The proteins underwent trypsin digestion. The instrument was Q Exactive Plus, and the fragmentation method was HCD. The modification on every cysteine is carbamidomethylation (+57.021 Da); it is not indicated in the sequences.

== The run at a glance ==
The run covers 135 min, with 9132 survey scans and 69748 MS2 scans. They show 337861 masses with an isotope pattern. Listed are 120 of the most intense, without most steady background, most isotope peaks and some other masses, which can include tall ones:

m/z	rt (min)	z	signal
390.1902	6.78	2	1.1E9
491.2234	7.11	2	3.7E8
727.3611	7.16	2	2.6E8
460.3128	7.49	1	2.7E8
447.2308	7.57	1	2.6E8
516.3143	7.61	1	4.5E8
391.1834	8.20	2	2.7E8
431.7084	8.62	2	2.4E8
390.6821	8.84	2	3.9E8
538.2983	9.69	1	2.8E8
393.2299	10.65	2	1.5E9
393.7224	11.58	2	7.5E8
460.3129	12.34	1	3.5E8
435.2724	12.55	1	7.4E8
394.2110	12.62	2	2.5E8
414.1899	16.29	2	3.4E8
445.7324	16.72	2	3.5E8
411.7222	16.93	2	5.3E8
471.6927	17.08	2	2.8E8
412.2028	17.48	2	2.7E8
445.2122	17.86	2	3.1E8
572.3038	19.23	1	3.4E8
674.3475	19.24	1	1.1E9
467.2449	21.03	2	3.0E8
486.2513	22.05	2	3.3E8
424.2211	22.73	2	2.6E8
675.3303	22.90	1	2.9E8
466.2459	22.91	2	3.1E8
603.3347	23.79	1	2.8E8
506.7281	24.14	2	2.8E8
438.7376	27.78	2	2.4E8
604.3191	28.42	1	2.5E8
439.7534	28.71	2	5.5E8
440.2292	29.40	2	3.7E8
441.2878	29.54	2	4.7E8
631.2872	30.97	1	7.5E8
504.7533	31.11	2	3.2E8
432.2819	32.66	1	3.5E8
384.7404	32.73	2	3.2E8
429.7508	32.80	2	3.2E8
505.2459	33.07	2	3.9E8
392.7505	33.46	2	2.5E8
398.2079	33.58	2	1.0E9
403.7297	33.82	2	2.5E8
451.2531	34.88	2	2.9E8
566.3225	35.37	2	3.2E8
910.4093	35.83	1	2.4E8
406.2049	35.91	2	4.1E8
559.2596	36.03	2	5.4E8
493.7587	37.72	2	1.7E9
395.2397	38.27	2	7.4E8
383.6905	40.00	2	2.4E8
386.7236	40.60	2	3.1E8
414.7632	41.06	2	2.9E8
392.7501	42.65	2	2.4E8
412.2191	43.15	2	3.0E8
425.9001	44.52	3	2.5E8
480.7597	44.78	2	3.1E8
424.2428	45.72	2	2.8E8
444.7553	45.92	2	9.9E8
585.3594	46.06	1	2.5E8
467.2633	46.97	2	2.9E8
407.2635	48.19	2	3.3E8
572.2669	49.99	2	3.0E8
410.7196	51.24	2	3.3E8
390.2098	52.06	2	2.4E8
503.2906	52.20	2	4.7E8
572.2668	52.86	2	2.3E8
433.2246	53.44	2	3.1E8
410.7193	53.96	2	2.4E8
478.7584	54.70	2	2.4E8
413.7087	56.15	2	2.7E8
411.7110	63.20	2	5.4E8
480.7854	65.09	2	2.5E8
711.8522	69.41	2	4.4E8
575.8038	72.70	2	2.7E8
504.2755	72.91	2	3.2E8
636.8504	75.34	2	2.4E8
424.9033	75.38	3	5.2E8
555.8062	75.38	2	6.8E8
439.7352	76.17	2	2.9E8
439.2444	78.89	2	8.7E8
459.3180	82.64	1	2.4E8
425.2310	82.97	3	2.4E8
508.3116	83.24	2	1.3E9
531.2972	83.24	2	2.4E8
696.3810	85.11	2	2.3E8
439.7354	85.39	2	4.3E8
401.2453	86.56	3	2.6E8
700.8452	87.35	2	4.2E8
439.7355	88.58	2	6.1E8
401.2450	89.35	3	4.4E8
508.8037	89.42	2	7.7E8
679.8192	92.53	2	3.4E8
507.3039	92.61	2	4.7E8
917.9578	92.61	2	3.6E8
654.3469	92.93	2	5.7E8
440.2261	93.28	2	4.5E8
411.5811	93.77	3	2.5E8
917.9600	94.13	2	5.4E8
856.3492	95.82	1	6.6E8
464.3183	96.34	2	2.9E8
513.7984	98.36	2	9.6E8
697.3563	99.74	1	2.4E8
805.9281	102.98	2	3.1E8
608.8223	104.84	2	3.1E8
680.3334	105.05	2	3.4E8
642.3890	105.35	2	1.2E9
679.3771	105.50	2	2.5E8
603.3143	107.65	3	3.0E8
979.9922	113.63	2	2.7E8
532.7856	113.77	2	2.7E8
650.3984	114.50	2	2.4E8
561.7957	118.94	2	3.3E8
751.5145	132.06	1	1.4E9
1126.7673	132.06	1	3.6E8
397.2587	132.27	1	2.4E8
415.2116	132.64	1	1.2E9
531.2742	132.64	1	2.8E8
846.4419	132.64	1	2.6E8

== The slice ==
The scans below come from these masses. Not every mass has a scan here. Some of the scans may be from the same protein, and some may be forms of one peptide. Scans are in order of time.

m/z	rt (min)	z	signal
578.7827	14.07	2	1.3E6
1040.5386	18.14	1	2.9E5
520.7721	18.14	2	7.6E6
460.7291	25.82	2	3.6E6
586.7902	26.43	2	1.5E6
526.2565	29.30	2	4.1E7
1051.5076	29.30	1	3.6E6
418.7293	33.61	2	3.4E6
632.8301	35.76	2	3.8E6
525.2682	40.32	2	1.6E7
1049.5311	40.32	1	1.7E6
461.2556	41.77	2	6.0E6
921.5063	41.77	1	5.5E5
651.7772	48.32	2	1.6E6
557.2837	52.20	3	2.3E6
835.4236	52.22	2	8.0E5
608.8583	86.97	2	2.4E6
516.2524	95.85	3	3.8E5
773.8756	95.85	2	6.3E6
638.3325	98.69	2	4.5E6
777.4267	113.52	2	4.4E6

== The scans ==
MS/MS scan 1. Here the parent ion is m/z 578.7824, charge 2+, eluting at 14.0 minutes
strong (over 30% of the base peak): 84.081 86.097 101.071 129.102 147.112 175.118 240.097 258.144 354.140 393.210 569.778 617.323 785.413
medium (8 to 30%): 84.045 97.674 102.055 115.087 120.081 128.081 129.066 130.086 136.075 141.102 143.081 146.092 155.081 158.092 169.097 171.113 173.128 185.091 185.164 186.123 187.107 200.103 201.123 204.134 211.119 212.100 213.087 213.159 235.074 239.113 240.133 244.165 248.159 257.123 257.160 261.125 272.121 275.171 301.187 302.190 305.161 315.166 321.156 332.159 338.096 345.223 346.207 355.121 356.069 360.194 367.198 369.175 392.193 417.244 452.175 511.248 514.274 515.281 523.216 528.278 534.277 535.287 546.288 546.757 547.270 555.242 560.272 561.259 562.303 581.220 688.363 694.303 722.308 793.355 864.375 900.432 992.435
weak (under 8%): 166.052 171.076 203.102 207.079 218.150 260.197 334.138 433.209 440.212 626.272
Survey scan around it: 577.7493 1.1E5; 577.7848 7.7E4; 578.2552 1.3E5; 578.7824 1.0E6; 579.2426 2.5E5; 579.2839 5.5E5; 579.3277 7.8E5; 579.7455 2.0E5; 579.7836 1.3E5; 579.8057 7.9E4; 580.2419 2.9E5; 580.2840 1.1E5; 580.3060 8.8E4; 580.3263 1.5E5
Top hit: QQDPAAEAAQK
Confidence: 0.99
Other contenders: none found
Identified fragments: 84.05 [imm. E-H2O]; 84.08 [imm. K-NH3]; 101.07 [a1]; 102.06 [imm. E]; 115.09 [AA-CO internal]; 129.10 [y1-H2O]; 130.09 [y1-NH3]; 141.10 [PA-CO internal]; 143.08 [AA internal]; 147.11 [y1]; 169.10 [PA internal]; 185.09 [DP-CO internal]; 200.10 [AQ internal]; 213.09 [DP internal]; 239.11 [b2-H2O]; 240.10 [b2-NH3]; 240.13 [PAA internal]; 257.12 [b2]; 257.16 [y2-H2O]; 258.14 [y2-NH3]; 272.12 [AAE internal]; 275.17 [y2]; 346.21 [y3]; 354.14 [b3-H2O]; 355.12 [b3-NH3]; 369.18 [PAAE internal]; 393.21 [y8++]; 417.24 [y4]; 440.21 [PAAEA internal]; 452.18 [b4-NH3]; 511.25 [PAAEAA internal]; 523.22 [b5-NH3]; 528.28 [y5-H2O]; 546.29 [y5]; 569.78 [prec-H2O++]; 617.32 [y6]; 688.36 [y7]; 722.31 [b7-H2O]; 785.41 [y8]; 864.38 [b9-H2O]; 900.43 [y9]; 992.44 [b10-H2O]

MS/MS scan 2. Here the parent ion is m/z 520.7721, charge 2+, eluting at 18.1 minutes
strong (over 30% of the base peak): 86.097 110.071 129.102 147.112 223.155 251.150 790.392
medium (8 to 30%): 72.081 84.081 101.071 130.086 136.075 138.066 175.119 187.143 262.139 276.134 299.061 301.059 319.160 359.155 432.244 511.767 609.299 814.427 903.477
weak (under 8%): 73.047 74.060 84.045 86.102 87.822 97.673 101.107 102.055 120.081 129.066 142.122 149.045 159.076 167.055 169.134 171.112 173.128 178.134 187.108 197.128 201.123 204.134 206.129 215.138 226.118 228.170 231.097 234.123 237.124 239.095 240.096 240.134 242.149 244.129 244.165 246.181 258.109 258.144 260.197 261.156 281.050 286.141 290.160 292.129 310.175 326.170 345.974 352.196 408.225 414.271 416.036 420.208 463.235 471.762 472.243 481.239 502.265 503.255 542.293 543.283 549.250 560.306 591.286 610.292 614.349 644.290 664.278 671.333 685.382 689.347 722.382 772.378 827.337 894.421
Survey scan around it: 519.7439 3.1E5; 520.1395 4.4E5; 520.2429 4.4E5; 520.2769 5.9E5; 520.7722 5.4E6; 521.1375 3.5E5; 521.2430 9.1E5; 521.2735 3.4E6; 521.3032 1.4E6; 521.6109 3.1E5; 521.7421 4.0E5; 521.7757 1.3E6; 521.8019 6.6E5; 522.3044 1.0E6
Top hit: HLTEQIGDK
Confidence: 0.99
Other contenders: none found
Identified fragments: 74.06 [imm. T]; 84.05 [imm. E-H2O]; 84.08 [imm. K-NH3]; 86.10 [imm. L/I]; 101.07 [imm. Q]; 101.11 [imm. K]; 102.06 [imm. E]; 110.07 [imm. H]; 129.10 [y1-H2O]; 130.09 [y1-NH3]; 147.11 [y1]; 171.11 [IG internal]; 187.14 [LT-CO internal]; 197.13 [LT-H2O internal]; 215.14 [LT internal]; 223.16 [a2]; 231.10 [TE internal]; 240.10 [EQ-H2O internal]; 242.15 [QI internal]; 244.13 [y2-H2O]; 251.15 [b2]; 258.11 [EQ internal]; 262.14 [y2]; 286.14 [IGD internal]; 319.16 [y3]; 352.20 [b3]; 359.16 [TEQ internal]; 432.24 [y4]; 481.24 [b4]; 511.77 [prec-H2O++]; 542.29 [y5-H2O]; 560.31 [y5]; 591.29 [b5-H2O]; 609.30 [b5]; 671.33 [y6-H2O]; 689.35 [y6]; 722.38 [b6]; 772.38 [y7-H2O]; 790.39 [y7]; 894.42 [b8]; 903.48 [y8]

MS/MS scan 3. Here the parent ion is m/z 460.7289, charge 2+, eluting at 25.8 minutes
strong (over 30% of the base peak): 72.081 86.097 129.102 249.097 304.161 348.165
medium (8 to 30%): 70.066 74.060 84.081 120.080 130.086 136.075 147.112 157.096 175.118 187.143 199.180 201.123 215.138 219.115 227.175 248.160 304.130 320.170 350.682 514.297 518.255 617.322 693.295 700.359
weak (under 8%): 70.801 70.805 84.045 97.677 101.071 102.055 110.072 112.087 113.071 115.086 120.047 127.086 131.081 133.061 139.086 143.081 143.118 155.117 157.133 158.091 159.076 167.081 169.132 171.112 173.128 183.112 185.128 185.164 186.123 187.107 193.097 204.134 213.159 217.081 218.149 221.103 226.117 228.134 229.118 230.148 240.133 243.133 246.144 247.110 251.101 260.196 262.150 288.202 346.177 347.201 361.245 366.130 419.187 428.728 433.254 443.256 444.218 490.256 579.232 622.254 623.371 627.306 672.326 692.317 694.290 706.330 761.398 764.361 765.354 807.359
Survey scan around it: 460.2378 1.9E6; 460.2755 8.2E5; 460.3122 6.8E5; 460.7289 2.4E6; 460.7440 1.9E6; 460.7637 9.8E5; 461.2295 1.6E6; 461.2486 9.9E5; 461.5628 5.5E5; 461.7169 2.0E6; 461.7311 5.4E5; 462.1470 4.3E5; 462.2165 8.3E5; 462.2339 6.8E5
Top hit: GVM[Oxidation]VVDER
Confidence: 0.90
Other contenders: none found
Identified fragments: 72.08 [imm. V]; 84.05 [imm. E-H2O]; 102.06 [imm. E]; 112.09 [imm. R-NH3]; 129.10 [a2]; 139.09 [b2-H2O]; 157.10 [b2]; 158.09 [y1-NH3]; 175.12 [y1]; 240.13 [b3-CH4SO]; 304.13 [b3]; 304.16 [y2]; 346.18 [VM[Oxidation]V internal]; 419.19 [y3]; 428.73 [prec-CH4SO++]; 518.26 [y4]; 617.32 [y5]; 700.36 [y6-CH4SO]; 764.36 [y6]

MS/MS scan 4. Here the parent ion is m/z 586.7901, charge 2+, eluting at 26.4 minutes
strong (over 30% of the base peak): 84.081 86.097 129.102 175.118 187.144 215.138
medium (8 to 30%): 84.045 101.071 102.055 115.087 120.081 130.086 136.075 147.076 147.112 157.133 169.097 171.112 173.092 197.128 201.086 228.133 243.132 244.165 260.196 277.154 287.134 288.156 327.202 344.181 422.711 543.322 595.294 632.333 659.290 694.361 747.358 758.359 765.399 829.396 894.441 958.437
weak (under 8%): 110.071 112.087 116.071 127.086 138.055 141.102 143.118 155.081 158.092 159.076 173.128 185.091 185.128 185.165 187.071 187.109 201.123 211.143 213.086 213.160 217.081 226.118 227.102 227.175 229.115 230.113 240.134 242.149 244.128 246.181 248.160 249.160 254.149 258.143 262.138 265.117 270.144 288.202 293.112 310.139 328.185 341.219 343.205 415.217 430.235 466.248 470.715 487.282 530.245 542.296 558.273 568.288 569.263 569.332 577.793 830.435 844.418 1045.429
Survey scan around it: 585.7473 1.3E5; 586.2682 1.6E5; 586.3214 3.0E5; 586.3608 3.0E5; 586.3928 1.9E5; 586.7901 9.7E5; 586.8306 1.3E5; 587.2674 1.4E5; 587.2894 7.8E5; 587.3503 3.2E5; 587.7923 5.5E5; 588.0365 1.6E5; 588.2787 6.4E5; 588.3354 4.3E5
Top hit: TLEAVEM[Oxidation]AHR
Confidence: 0.99
Other contenders: none found
Identified fragments: 84.05 [imm. E-H2O]; 86.10 [imm. L/I]; 102.06 [imm. E]; 110.07 [imm. H]; 112.09 [imm. R-NH3]; 158.09 [y1-NH3]; 175.12 [y1]; 187.14 [a2]; 197.13 [b2-H2O]; 215.14 [b2]; 344.18 [b3]; 415.22 [b4]; 466.25 [y4-CH4SO]; 470.72 [y8-H2O++]; 530.25 [y4]; 595.29 [y5-CH4SO]; 659.29 [y5]; 694.36 [y6-CH4SO]; 758.36 [y6]; 765.40 [y7-CH4SO]; 829.40 [y7]; 894.44 [y8-CH4SO]; 958.44 [y8]

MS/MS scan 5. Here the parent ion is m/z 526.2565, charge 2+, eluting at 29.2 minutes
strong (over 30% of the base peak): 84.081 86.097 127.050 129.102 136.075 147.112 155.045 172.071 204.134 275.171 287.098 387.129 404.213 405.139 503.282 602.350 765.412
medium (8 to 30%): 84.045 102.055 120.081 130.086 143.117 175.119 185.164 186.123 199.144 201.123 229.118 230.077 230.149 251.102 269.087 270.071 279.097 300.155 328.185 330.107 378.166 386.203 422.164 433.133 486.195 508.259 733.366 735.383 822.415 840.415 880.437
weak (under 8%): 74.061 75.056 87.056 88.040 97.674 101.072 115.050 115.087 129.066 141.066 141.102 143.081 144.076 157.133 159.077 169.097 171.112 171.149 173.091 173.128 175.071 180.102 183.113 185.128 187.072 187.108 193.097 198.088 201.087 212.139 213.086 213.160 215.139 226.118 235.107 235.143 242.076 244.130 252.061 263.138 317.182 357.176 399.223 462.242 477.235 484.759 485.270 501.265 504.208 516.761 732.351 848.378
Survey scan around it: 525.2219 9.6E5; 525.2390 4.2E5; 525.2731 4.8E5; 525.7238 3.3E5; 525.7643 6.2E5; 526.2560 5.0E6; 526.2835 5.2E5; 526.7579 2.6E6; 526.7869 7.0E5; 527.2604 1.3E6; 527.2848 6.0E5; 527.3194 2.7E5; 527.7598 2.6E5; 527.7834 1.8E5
Top hit: GNDYVVEAGK
Confidence: 0.99
Other contenders: none found
Identified fragments: 84.05 [imm. E-H2O]; 84.08 [imm. K-NH3]; 87.06 [imm. N]; 88.04 [imm. D]; 101.07 [AG-CO internal]; 102.06 [imm. E]; 129.07 [AG internal]; 129.10 [y1-H2O]; 130.09 [y1-NH3]; 136.08 [imm. Y]; 144.08 [a2]; 147.11 [y1]; 155.05 [b2-NH3]; 171.15 [VV-CO internal]; 172.07 [b2]; 173.09 [EA-CO internal]; 186.12 [y2-H2O]; 187.11 [y2-NH3]; 199.14 [VV internal]; 201.09 [EA internal]; 201.12 [VE-CO internal]; 204.13 [y2]; 229.12 [VE internal]; 230.08 [ND internal]; 235.14 [YV-CO internal]; 251.10 [DY-CO internal]; 263.14 [YV internal]; 269.09 [b3-H2O]; 270.07 [b3-NH3]; 275.17 [y3]; 279.10 [DY internal]; 287.10 [b3]; 300.16 [VEA internal]; 328.19 [VVE internal]; 357.18 [VEAG internal]; 378.17 [DYV internal]; 386.20 [y4-H2O]; 399.22 [VVEA internal]; 404.21 [y4]; 433.13 [b4-NH3]; 477.24 [DYVV internal]; 485.27 [y5-H2O]; 503.28 [y5]; 602.35 [y6]; 765.41 [y7]; 848.38 [b8]; 880.44 [y8]

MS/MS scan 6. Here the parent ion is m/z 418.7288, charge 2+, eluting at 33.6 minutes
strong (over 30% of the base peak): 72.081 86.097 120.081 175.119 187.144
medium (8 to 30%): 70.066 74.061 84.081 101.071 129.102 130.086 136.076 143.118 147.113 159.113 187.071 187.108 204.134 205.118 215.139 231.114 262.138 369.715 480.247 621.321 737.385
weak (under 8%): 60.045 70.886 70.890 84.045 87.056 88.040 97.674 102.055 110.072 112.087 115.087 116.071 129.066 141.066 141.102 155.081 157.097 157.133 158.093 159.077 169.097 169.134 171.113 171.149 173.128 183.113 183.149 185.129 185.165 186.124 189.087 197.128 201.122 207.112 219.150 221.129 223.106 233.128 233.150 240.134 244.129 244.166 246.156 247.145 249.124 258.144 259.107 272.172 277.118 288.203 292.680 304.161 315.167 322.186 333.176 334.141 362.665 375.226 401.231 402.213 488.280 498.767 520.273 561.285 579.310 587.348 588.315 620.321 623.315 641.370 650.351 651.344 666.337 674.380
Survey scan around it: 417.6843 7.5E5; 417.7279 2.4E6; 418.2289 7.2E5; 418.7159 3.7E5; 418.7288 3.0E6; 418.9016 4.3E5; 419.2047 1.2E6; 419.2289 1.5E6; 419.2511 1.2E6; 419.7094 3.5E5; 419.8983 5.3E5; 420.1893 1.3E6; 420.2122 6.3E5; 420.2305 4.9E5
Top hit: VSAVFQ[Deamidated]GK
Confidence: 0.99
Other contenders: none found
Identified fragments: 60.05 [imm. S]; 72.08 [imm. V]; 84.08 [imm. K-NH3]; 120.08 [imm. F]; 129.10 [y1-H2O]; 130.09 [y1-NH3]; 147.11 [y1]; 159.11 [a2]; 169.10 [b2-H2O]; 186.12 [y2-H2O]; 187.11 [b2]; 204.13 [y2]; 240.13 [b3-H2O]; 258.14 [b3]; 315.17 [y3-H2O]; 333.18 [y3]; 334.14 [FQ[Deamidated]G internal]; 480.25 [y4]; 579.31 [y5]; 650.35 [y6]; 737.39 [y7]

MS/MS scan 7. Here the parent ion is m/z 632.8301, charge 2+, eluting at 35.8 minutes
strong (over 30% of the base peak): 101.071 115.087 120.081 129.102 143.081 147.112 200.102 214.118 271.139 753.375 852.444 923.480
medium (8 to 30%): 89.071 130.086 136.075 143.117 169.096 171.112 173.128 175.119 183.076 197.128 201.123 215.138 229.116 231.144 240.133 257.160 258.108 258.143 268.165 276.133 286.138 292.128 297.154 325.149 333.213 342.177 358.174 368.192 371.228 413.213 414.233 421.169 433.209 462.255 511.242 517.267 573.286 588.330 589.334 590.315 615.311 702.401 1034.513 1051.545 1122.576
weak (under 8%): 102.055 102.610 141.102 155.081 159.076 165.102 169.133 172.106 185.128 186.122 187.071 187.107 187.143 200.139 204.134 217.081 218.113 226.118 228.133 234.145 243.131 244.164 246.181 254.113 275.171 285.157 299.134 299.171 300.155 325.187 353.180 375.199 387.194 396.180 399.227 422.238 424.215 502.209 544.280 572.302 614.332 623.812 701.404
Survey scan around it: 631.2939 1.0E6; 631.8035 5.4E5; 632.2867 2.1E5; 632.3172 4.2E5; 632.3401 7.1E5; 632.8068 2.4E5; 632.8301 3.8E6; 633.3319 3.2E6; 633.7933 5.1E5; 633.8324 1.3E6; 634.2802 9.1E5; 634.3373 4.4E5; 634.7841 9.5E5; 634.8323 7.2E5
Top hit: AAAQAVYQESVK
Confidence: 0.99
Other contenders: none found
Identified fragments: 101.07 [imm. Q]; 102.06 [imm. E]; 115.09 [a2]; 129.10 [y1-H2O]; 130.09 [y1-NH3]; 136.08 [imm. Y]; 143.08 [b2]; 143.12 [AV-CO internal]; 147.11 [y1]; 169.10 [SV-H2O internal]; 171.11 [AV internal]; 172.11 [AQ-CO internal]; 186.12 [a3]; 187.11 [SV internal]; 200.10 [AQ internal]; 214.12 [b3]; 217.08 [ES internal]; 246.18 [y2]; 258.11 [QE internal]; 271.14 [AAQ internal]; 292.13 [YQ internal]; 299.17 [QAV internal]; 325.15 [b4-NH3]; 333.21 [y3]; 342.18 [b4]; 413.21 [b5]; 421.17 [YQE internal]; 462.26 [y4]; 517.27 [y9-H2O++]; 572.30 [y5-H2O]; 573.29 [y5-NH3]; 590.32 [y5]; 753.38 [y6]; 852.44 [y7]; 923.48 [y8]; 1034.51 [y9-NH3]; 1051.55 [y9]; 1122.58 [y10]

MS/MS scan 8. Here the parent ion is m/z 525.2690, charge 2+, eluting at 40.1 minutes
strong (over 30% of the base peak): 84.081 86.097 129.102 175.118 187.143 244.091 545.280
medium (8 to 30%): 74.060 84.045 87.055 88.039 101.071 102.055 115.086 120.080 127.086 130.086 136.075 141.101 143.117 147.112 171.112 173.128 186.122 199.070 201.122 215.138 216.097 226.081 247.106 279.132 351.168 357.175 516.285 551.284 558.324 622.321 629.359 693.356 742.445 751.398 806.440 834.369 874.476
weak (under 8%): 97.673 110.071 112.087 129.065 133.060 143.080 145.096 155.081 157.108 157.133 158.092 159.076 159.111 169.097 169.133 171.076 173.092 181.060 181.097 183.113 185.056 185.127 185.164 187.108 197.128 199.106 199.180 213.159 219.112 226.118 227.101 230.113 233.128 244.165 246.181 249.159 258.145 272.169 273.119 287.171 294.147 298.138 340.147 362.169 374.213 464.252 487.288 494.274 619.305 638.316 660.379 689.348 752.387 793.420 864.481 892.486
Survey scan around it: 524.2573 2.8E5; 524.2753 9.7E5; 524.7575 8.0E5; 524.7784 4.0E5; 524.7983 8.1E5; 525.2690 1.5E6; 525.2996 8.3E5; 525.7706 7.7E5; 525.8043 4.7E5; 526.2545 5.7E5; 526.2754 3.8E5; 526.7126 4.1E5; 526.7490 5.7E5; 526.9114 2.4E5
Top hit: NELAASIGM[Oxidation]K
Confidence: 0.99
Other contenders: none found
Identified fragments: 84.05 [imm. E-H2O]; 84.08 [imm. K-NH3]; 86.10 [imm. L/I]; 87.06 [a1]; 102.06 [imm. E]; 129.10 [y1-H2O]; 130.09 [y1-NH3]; 147.11 [y1]; 216.10 [a2]; 226.08 [b2-H2O]; 230.11 [AAS internal]; 244.09 [b2]; 258.15 [SIG internal]; 287.17 [y3-CH4SO]; 294.15 [y2]; 340.15 [b3-NH3]; 351.17 [y3]; 357.18 [b3]; 464.25 [y4]; 487.29 [y5-CH4SO]; 551.28 [y5]; 558.32 [y6-CH4SO]; 622.32 [y6]; 629.36 [y7-CH4SO]; 693.36 [y7]; 742.45 [y8-CH4SO]; 806.44 [y8]

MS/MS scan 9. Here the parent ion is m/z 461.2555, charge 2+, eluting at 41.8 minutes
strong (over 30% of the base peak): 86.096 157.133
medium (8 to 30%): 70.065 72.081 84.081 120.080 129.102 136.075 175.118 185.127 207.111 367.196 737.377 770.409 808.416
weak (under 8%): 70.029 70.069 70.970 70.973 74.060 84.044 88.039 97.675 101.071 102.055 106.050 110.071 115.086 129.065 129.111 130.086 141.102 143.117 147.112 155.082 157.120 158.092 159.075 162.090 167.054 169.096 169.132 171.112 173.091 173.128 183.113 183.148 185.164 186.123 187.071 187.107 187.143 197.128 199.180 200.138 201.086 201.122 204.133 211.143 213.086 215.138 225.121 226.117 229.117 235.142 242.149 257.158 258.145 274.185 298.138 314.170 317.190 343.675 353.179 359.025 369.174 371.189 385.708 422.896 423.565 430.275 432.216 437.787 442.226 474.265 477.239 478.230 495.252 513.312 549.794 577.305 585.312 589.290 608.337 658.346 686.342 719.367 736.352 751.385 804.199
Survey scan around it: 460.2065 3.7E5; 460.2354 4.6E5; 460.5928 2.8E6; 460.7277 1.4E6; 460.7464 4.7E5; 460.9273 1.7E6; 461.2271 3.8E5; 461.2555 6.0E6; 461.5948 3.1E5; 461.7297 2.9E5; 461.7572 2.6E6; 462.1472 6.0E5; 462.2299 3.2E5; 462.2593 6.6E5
Top hit: LAELQYGK
Confidence: 0.99
Other contenders: none found
Identified fragments: 84.04 [imm. E-H2O]; 84.08 [imm. K-NH3]; 86.10 [imm. L/I]; 101.07 [imm. Q]; 102.06 [imm. E]; 129.10 [y1-H2O]; 130.09 [y1-NH3]; 136.08 [imm. Y]; 147.11 [y1]; 157.13 [a2]; 173.09 [AE-CO internal]; 185.13 [b2]; 186.12 [y2-H2O]; 187.11 [y2-NH3]; 201.09 [AE internal]; 204.13 [y2]; 242.15 [LQ internal]; 314.17 [b3]; 353.18 [ELQ-H2O internal]; 367.20 [y3]; 371.19 [ELQ internal]; 442.23 [AELQ internal]; 478.23 [y4-NH3]; 495.25 [y4]; 608.34 [y5]; 719.37 [y6-H2O]; 737.38 [y6]; 808.42 [y7]

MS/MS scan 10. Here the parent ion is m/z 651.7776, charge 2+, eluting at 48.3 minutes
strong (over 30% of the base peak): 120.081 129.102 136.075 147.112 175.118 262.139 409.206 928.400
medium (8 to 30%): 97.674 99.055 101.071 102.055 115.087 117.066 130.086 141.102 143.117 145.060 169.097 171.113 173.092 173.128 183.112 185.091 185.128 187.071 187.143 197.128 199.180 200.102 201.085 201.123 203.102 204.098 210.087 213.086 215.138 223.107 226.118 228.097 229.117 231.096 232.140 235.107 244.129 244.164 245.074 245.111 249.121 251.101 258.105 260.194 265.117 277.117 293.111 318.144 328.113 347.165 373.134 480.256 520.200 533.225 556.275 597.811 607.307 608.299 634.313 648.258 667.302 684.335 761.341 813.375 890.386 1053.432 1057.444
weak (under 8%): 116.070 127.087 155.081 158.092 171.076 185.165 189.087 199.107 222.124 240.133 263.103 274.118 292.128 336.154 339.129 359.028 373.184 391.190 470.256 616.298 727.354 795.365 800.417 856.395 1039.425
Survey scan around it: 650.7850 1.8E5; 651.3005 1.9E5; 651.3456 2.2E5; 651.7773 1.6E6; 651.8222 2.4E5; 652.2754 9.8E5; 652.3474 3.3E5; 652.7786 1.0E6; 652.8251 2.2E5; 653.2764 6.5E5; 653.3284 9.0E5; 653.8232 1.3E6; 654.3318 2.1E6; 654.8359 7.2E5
Top hit: GSTEDEQFFDK
Confidence: 0.99
Other contenders: none found
Identified fragments: 101.07 [imm. Q]; 102.06 [imm. E]; 117.07 [a2]; 120.08 [imm. F]; 129.10 [y1-H2O]; 130.09 [y1-NH3]; 145.06 [b2]; 147.11 [y1]; 228.10 [b3-H2O]; 244.13 [y2-H2O]; 245.11 [y2-NH3]; 262.14 [y2]; 373.13 [DEQ internal]; 409.21 [y3]; 520.20 [DEQF internal]; 556.28 [y4]; 667.30 [y5-NH3]; 684.34 [y5]; 795.37 [y6-H2O]; 813.38 [y6]; 928.40 [y7]; 1039.43 [y8-H2O]; 1057.44 [y8]

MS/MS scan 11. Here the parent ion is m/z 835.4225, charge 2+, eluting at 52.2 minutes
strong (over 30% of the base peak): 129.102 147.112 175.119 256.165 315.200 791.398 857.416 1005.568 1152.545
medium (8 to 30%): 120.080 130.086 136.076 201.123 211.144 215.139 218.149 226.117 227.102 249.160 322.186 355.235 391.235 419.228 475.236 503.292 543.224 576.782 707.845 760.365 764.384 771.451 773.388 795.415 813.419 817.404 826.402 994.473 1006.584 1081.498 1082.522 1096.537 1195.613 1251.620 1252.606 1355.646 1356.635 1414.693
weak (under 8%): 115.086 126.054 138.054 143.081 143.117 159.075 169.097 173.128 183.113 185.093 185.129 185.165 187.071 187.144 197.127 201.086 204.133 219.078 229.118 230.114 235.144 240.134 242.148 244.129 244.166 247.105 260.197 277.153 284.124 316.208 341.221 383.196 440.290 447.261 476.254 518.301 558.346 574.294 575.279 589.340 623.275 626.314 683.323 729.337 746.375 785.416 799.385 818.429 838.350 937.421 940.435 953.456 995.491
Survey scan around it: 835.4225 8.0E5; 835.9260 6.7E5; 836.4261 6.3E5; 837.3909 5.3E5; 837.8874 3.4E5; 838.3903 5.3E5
Top hit: AALYVASHPGEVCPAK
Confidence: 0.99
Other contenders: none found
Identified fragments: 115.09 [a2]; 129.10 [y1-H2O]; 130.09 [y1-NH3]; 136.08 [imm. Y]; 143.08 [b2]; 147.11 [y1]; 159.08 [AS internal]; 169.10 [PA internal]; 185.13 [AL internal]; 187.07 [GE internal]; 201.12 [y2-NH3]; 218.15 [y2]; 229.12 [EV internal]; 249.16 [LY-CO internal]; 256.17 [b3]; 277.15 [LY internal]; 284.12 [PGE internal]; 315.20 [y3]; 391.24 [a4]; 419.23 [b4]; 447.26 [ALYV internal]; 475.24 [y4]; 518.30 [b5]; 543.22 [PGEVC internal]; 574.29 [y5]; 576.78 [y11++]; 589.34 [b6]; 626.31 [y12++]; 707.85 [y13++]; 760.37 [y7]; 764.38 [y14++]; 791.40 [y15-NH3++]; 795.42 [b8-H2O]; 813.42 [b8]; 826.40 [prec-H2O++]; 857.42 [y8]; 994.47 [y9]; 1081.50 [y10]; 1096.54 [b11]; 1152.55 [y11]; 1195.61 [b12]; 1251.62 [y12]; 1355.65 [b13]; 1414.69 [y13]

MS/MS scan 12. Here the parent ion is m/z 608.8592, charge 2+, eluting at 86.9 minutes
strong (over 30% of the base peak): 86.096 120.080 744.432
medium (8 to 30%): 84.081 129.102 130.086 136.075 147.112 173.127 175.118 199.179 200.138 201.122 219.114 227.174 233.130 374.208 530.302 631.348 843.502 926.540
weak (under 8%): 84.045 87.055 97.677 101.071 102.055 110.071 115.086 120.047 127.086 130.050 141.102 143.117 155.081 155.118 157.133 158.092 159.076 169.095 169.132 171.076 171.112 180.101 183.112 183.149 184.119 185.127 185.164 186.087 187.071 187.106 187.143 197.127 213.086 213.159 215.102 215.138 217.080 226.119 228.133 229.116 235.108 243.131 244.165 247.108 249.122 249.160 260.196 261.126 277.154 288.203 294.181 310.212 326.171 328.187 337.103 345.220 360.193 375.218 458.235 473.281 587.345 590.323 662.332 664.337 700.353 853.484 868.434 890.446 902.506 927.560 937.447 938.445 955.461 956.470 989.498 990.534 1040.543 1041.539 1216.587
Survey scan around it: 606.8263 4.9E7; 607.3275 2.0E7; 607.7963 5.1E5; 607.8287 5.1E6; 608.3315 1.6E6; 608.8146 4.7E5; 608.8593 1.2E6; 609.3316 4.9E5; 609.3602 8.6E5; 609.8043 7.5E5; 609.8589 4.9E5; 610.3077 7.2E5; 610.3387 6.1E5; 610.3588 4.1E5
Top hit: LLM[Oxidation]VLTGQGIR
Confidence: 0.99
Other contenders: none found
Identified fragments: 84.05 [imm. Q-NH3]; 86.10 [imm. L/I]; 101.07 [imm. Q]; 158.09 [y1-NH3]; 175.12 [y1]; 199.18 [a2]; 227.17 [b2]; 288.20 [y2]; 310.21 [b3-CH4SO]; 345.22 [y3]; 360.19 [LM[Oxidation]V internal]; 374.21 [b3]; 473.28 [b4]; 530.30 [y5]; 631.35 [y6]; 744.43 [b7]; 843.50 [y8]; 926.54 [y9-CH4SO]; 990.53 [y9]

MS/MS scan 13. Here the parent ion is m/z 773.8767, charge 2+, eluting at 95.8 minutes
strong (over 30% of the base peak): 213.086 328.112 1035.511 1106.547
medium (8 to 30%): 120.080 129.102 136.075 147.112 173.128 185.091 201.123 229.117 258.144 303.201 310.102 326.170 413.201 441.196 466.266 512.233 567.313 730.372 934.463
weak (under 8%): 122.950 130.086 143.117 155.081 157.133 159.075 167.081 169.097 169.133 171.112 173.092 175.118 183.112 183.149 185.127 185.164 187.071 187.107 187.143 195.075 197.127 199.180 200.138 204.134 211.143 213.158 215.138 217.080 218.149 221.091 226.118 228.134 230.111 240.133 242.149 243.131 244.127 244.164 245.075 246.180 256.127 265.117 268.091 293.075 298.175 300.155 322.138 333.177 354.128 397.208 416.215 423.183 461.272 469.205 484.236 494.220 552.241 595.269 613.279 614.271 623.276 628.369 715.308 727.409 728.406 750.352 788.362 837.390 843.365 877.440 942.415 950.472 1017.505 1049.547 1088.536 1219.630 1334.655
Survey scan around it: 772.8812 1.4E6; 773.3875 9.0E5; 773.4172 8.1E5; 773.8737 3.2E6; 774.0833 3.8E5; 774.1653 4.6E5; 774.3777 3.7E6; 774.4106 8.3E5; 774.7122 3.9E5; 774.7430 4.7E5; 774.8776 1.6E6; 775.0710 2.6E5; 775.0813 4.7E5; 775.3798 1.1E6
Top hit: DPDLATGFYTYGVK
Confidence: 0.99
Other contenders: none found
Identified fragments: 120.08 [imm. F]; 129.10 [y1-H2O]; 130.09 [y1-NH3]; 136.08 [imm. Y]; 147.11 [y1]; 155.08 [AT-H2O internal]; 157.13 [LA-CO internal]; 159.08 [TG internal]; 173.09 [AT internal]; 185.09 [a2]; 185.13 [LA internal]; 195.08 [b2-H2O]; 201.12 [DL-CO internal]; 213.09 [b2]; 221.09 [YG internal]; 229.12 [DL internal]; 230.11 [ATG internal]; 246.18 [y2]; 265.12 [YT internal]; 300.16 [DLA internal]; 303.20 [y3]; 310.10 [b3-H2O]; 322.14 [TYG internal]; 326.17 [PDL internal]; 328.11 [b3]; 397.21 [PDLA internal]; 413.20 [a4]; 423.18 [b4-H2O]; 441.20 [b4]; 466.27 [y4]; 469.21 [TGFY internal]; 484.24 [a5]; 494.22 [b5-H2O]; 512.23 [b5]; 567.31 [y5]; 595.27 [b6-H2O]; 613.28 [b6]; 730.37 [y6]; 877.44 [y7]; 934.46 [y8]; 1017.51 [y9-H2O]; 1035.51 [y9]; 1088.54 [y10-H2O]; 1106.55 [y10]; 1219.63 [y11]; 1334.66 [y12]

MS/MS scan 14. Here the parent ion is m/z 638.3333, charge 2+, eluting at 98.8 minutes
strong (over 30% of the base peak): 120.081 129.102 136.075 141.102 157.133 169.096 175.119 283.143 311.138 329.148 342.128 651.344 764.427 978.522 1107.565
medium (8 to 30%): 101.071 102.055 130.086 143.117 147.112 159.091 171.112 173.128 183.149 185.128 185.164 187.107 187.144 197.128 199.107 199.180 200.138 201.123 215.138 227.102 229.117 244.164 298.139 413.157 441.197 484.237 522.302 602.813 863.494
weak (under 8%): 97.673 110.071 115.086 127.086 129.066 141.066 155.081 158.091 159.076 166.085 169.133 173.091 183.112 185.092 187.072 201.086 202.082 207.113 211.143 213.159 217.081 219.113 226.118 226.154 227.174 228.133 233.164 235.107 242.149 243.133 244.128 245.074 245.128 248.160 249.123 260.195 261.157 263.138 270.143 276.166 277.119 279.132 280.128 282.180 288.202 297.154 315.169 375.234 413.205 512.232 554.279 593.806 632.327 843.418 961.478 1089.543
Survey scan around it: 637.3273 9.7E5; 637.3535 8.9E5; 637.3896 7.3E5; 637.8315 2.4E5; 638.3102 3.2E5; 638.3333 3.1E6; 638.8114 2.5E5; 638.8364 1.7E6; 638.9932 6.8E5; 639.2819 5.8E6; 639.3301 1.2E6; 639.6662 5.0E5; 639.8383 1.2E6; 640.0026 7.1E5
Top hit: APEDVIEFVTR
Confidence: 0.99
Other contenders: none found
Identified fragments: 102.06 [imm. E]; 120.08 [imm. F]; 141.10 [a2]; 158.09 [y1-NH3]; 169.10 [b2]; 175.12 [y1]; 270.14 [a3]; 276.17 [y2]; 280.13 [b3-H2O]; 298.14 [b3]; 342.13 [PED internal]; 375.23 [y3]; 441.20 [PEDV internal]; 484.24 [a5]; 512.23 [b5]; 522.30 [y4]; 554.28 [PEDVI internal]; 593.81 [y10-H2O++]; 602.81 [y10++]; 651.34 [y5]; 764.43 [y6]; 863.49 [y7]; 978.52 [y8]; 1107.57 [y9]

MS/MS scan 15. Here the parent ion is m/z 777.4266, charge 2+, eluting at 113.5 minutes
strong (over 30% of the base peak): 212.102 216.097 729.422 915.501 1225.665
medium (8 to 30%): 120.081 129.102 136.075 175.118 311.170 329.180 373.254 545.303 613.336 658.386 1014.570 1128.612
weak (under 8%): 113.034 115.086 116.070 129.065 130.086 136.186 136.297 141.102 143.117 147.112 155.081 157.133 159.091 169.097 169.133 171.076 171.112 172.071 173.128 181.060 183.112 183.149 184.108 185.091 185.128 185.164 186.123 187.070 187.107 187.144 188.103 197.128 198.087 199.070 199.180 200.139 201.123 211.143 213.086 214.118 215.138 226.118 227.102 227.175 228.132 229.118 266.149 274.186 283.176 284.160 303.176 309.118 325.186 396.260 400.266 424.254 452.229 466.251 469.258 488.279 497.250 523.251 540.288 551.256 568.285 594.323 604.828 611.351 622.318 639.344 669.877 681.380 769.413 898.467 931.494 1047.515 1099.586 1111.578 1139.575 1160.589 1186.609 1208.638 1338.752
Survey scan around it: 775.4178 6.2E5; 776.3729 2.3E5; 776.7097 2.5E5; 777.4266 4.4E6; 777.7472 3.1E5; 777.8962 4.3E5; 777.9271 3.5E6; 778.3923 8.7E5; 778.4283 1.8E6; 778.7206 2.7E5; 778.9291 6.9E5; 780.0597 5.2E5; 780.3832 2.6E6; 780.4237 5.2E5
Top hit: TNLPNVWAIGDVVR
Confidence: 0.99
Other contenders: none found
Identified fragments: 143.12 [IG-CO internal]; 157.13 [AI-CO internal]; 159.09 [imm. W]; 171.11 [IG internal]; 175.12 [y1]; 183.15 [LP-CO internal]; 184.11 [PN-CO internal]; 185.13 [AI internal]; 186.12 [NV-CO internal]; 188.10 [a2]; 198.09 [b2-H2O]; 199.07 [b2-NH3]; 200.14 [NL-CO internal]; 211.14 [LP internal]; 212.10 [PN internal]; 214.12 [NV internal]; 216.10 [b2]; 228.13 [NL internal]; 274.19 [y2]; 311.17 [b3-H2O]; 325.19 [NLP internal]; 329.18 [b3]; 373.25 [y3]; 424.25 [LPNV internal]; 488.28 [y4]; 497.25 [PNVW internal]; 523.25 [b5-NH3]; 545.30 [y5]; 568.29 [PNVWA internal]; 604.83 [y11-NH3++]; 611.35 [a6]; 613.34 [y11++]; 622.32 [b6-NH3]; 639.34 [b6]; 658.39 [y6]; 669.88 [y12++]; 729.42 [y7]; 898.47 [y8-NH3]; 915.50 [y8]; 1014.57 [y9]; 1111.58 [y10-NH3]; 1128.61 [y10]; 1208.64 [y11-NH3]; 1225.67 [y11]; 1338.75 [y12]

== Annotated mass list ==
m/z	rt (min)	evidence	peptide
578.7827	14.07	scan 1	QQDPAAEAAQK
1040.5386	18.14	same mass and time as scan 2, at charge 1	HLTEQIGDK
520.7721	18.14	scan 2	HLTEQIGDK
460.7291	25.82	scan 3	GVM[Oxidation]VVDER
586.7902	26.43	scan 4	TLEAVEM[Oxidation]AHR
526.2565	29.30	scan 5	GNDYVVEAGK
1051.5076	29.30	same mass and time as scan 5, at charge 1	GNDYVVEAGK
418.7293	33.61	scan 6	VSAVFQ[Deamidated]GK
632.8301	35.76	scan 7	AAAQAVYQESVK
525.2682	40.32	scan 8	NELAASIGM[Oxidation]K
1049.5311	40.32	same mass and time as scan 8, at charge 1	NELAASIGM[Oxidation]K
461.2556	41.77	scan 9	LAELQYGK
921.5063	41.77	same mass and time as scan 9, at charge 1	LAELQYGK
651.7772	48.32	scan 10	GSTEDEQFFDK
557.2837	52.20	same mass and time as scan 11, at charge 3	AALYVASHPGEVCPAK
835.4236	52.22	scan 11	AALYVASHPGEVCPAK
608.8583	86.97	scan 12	LLM[Oxidation]VLTGQGIR
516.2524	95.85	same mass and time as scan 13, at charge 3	DPDLATGFYTYGVK
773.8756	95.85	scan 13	DPDLATGFYTYGVK
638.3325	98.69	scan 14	APEDVIEFVTR
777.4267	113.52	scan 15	TNLPNVWAIGDVVR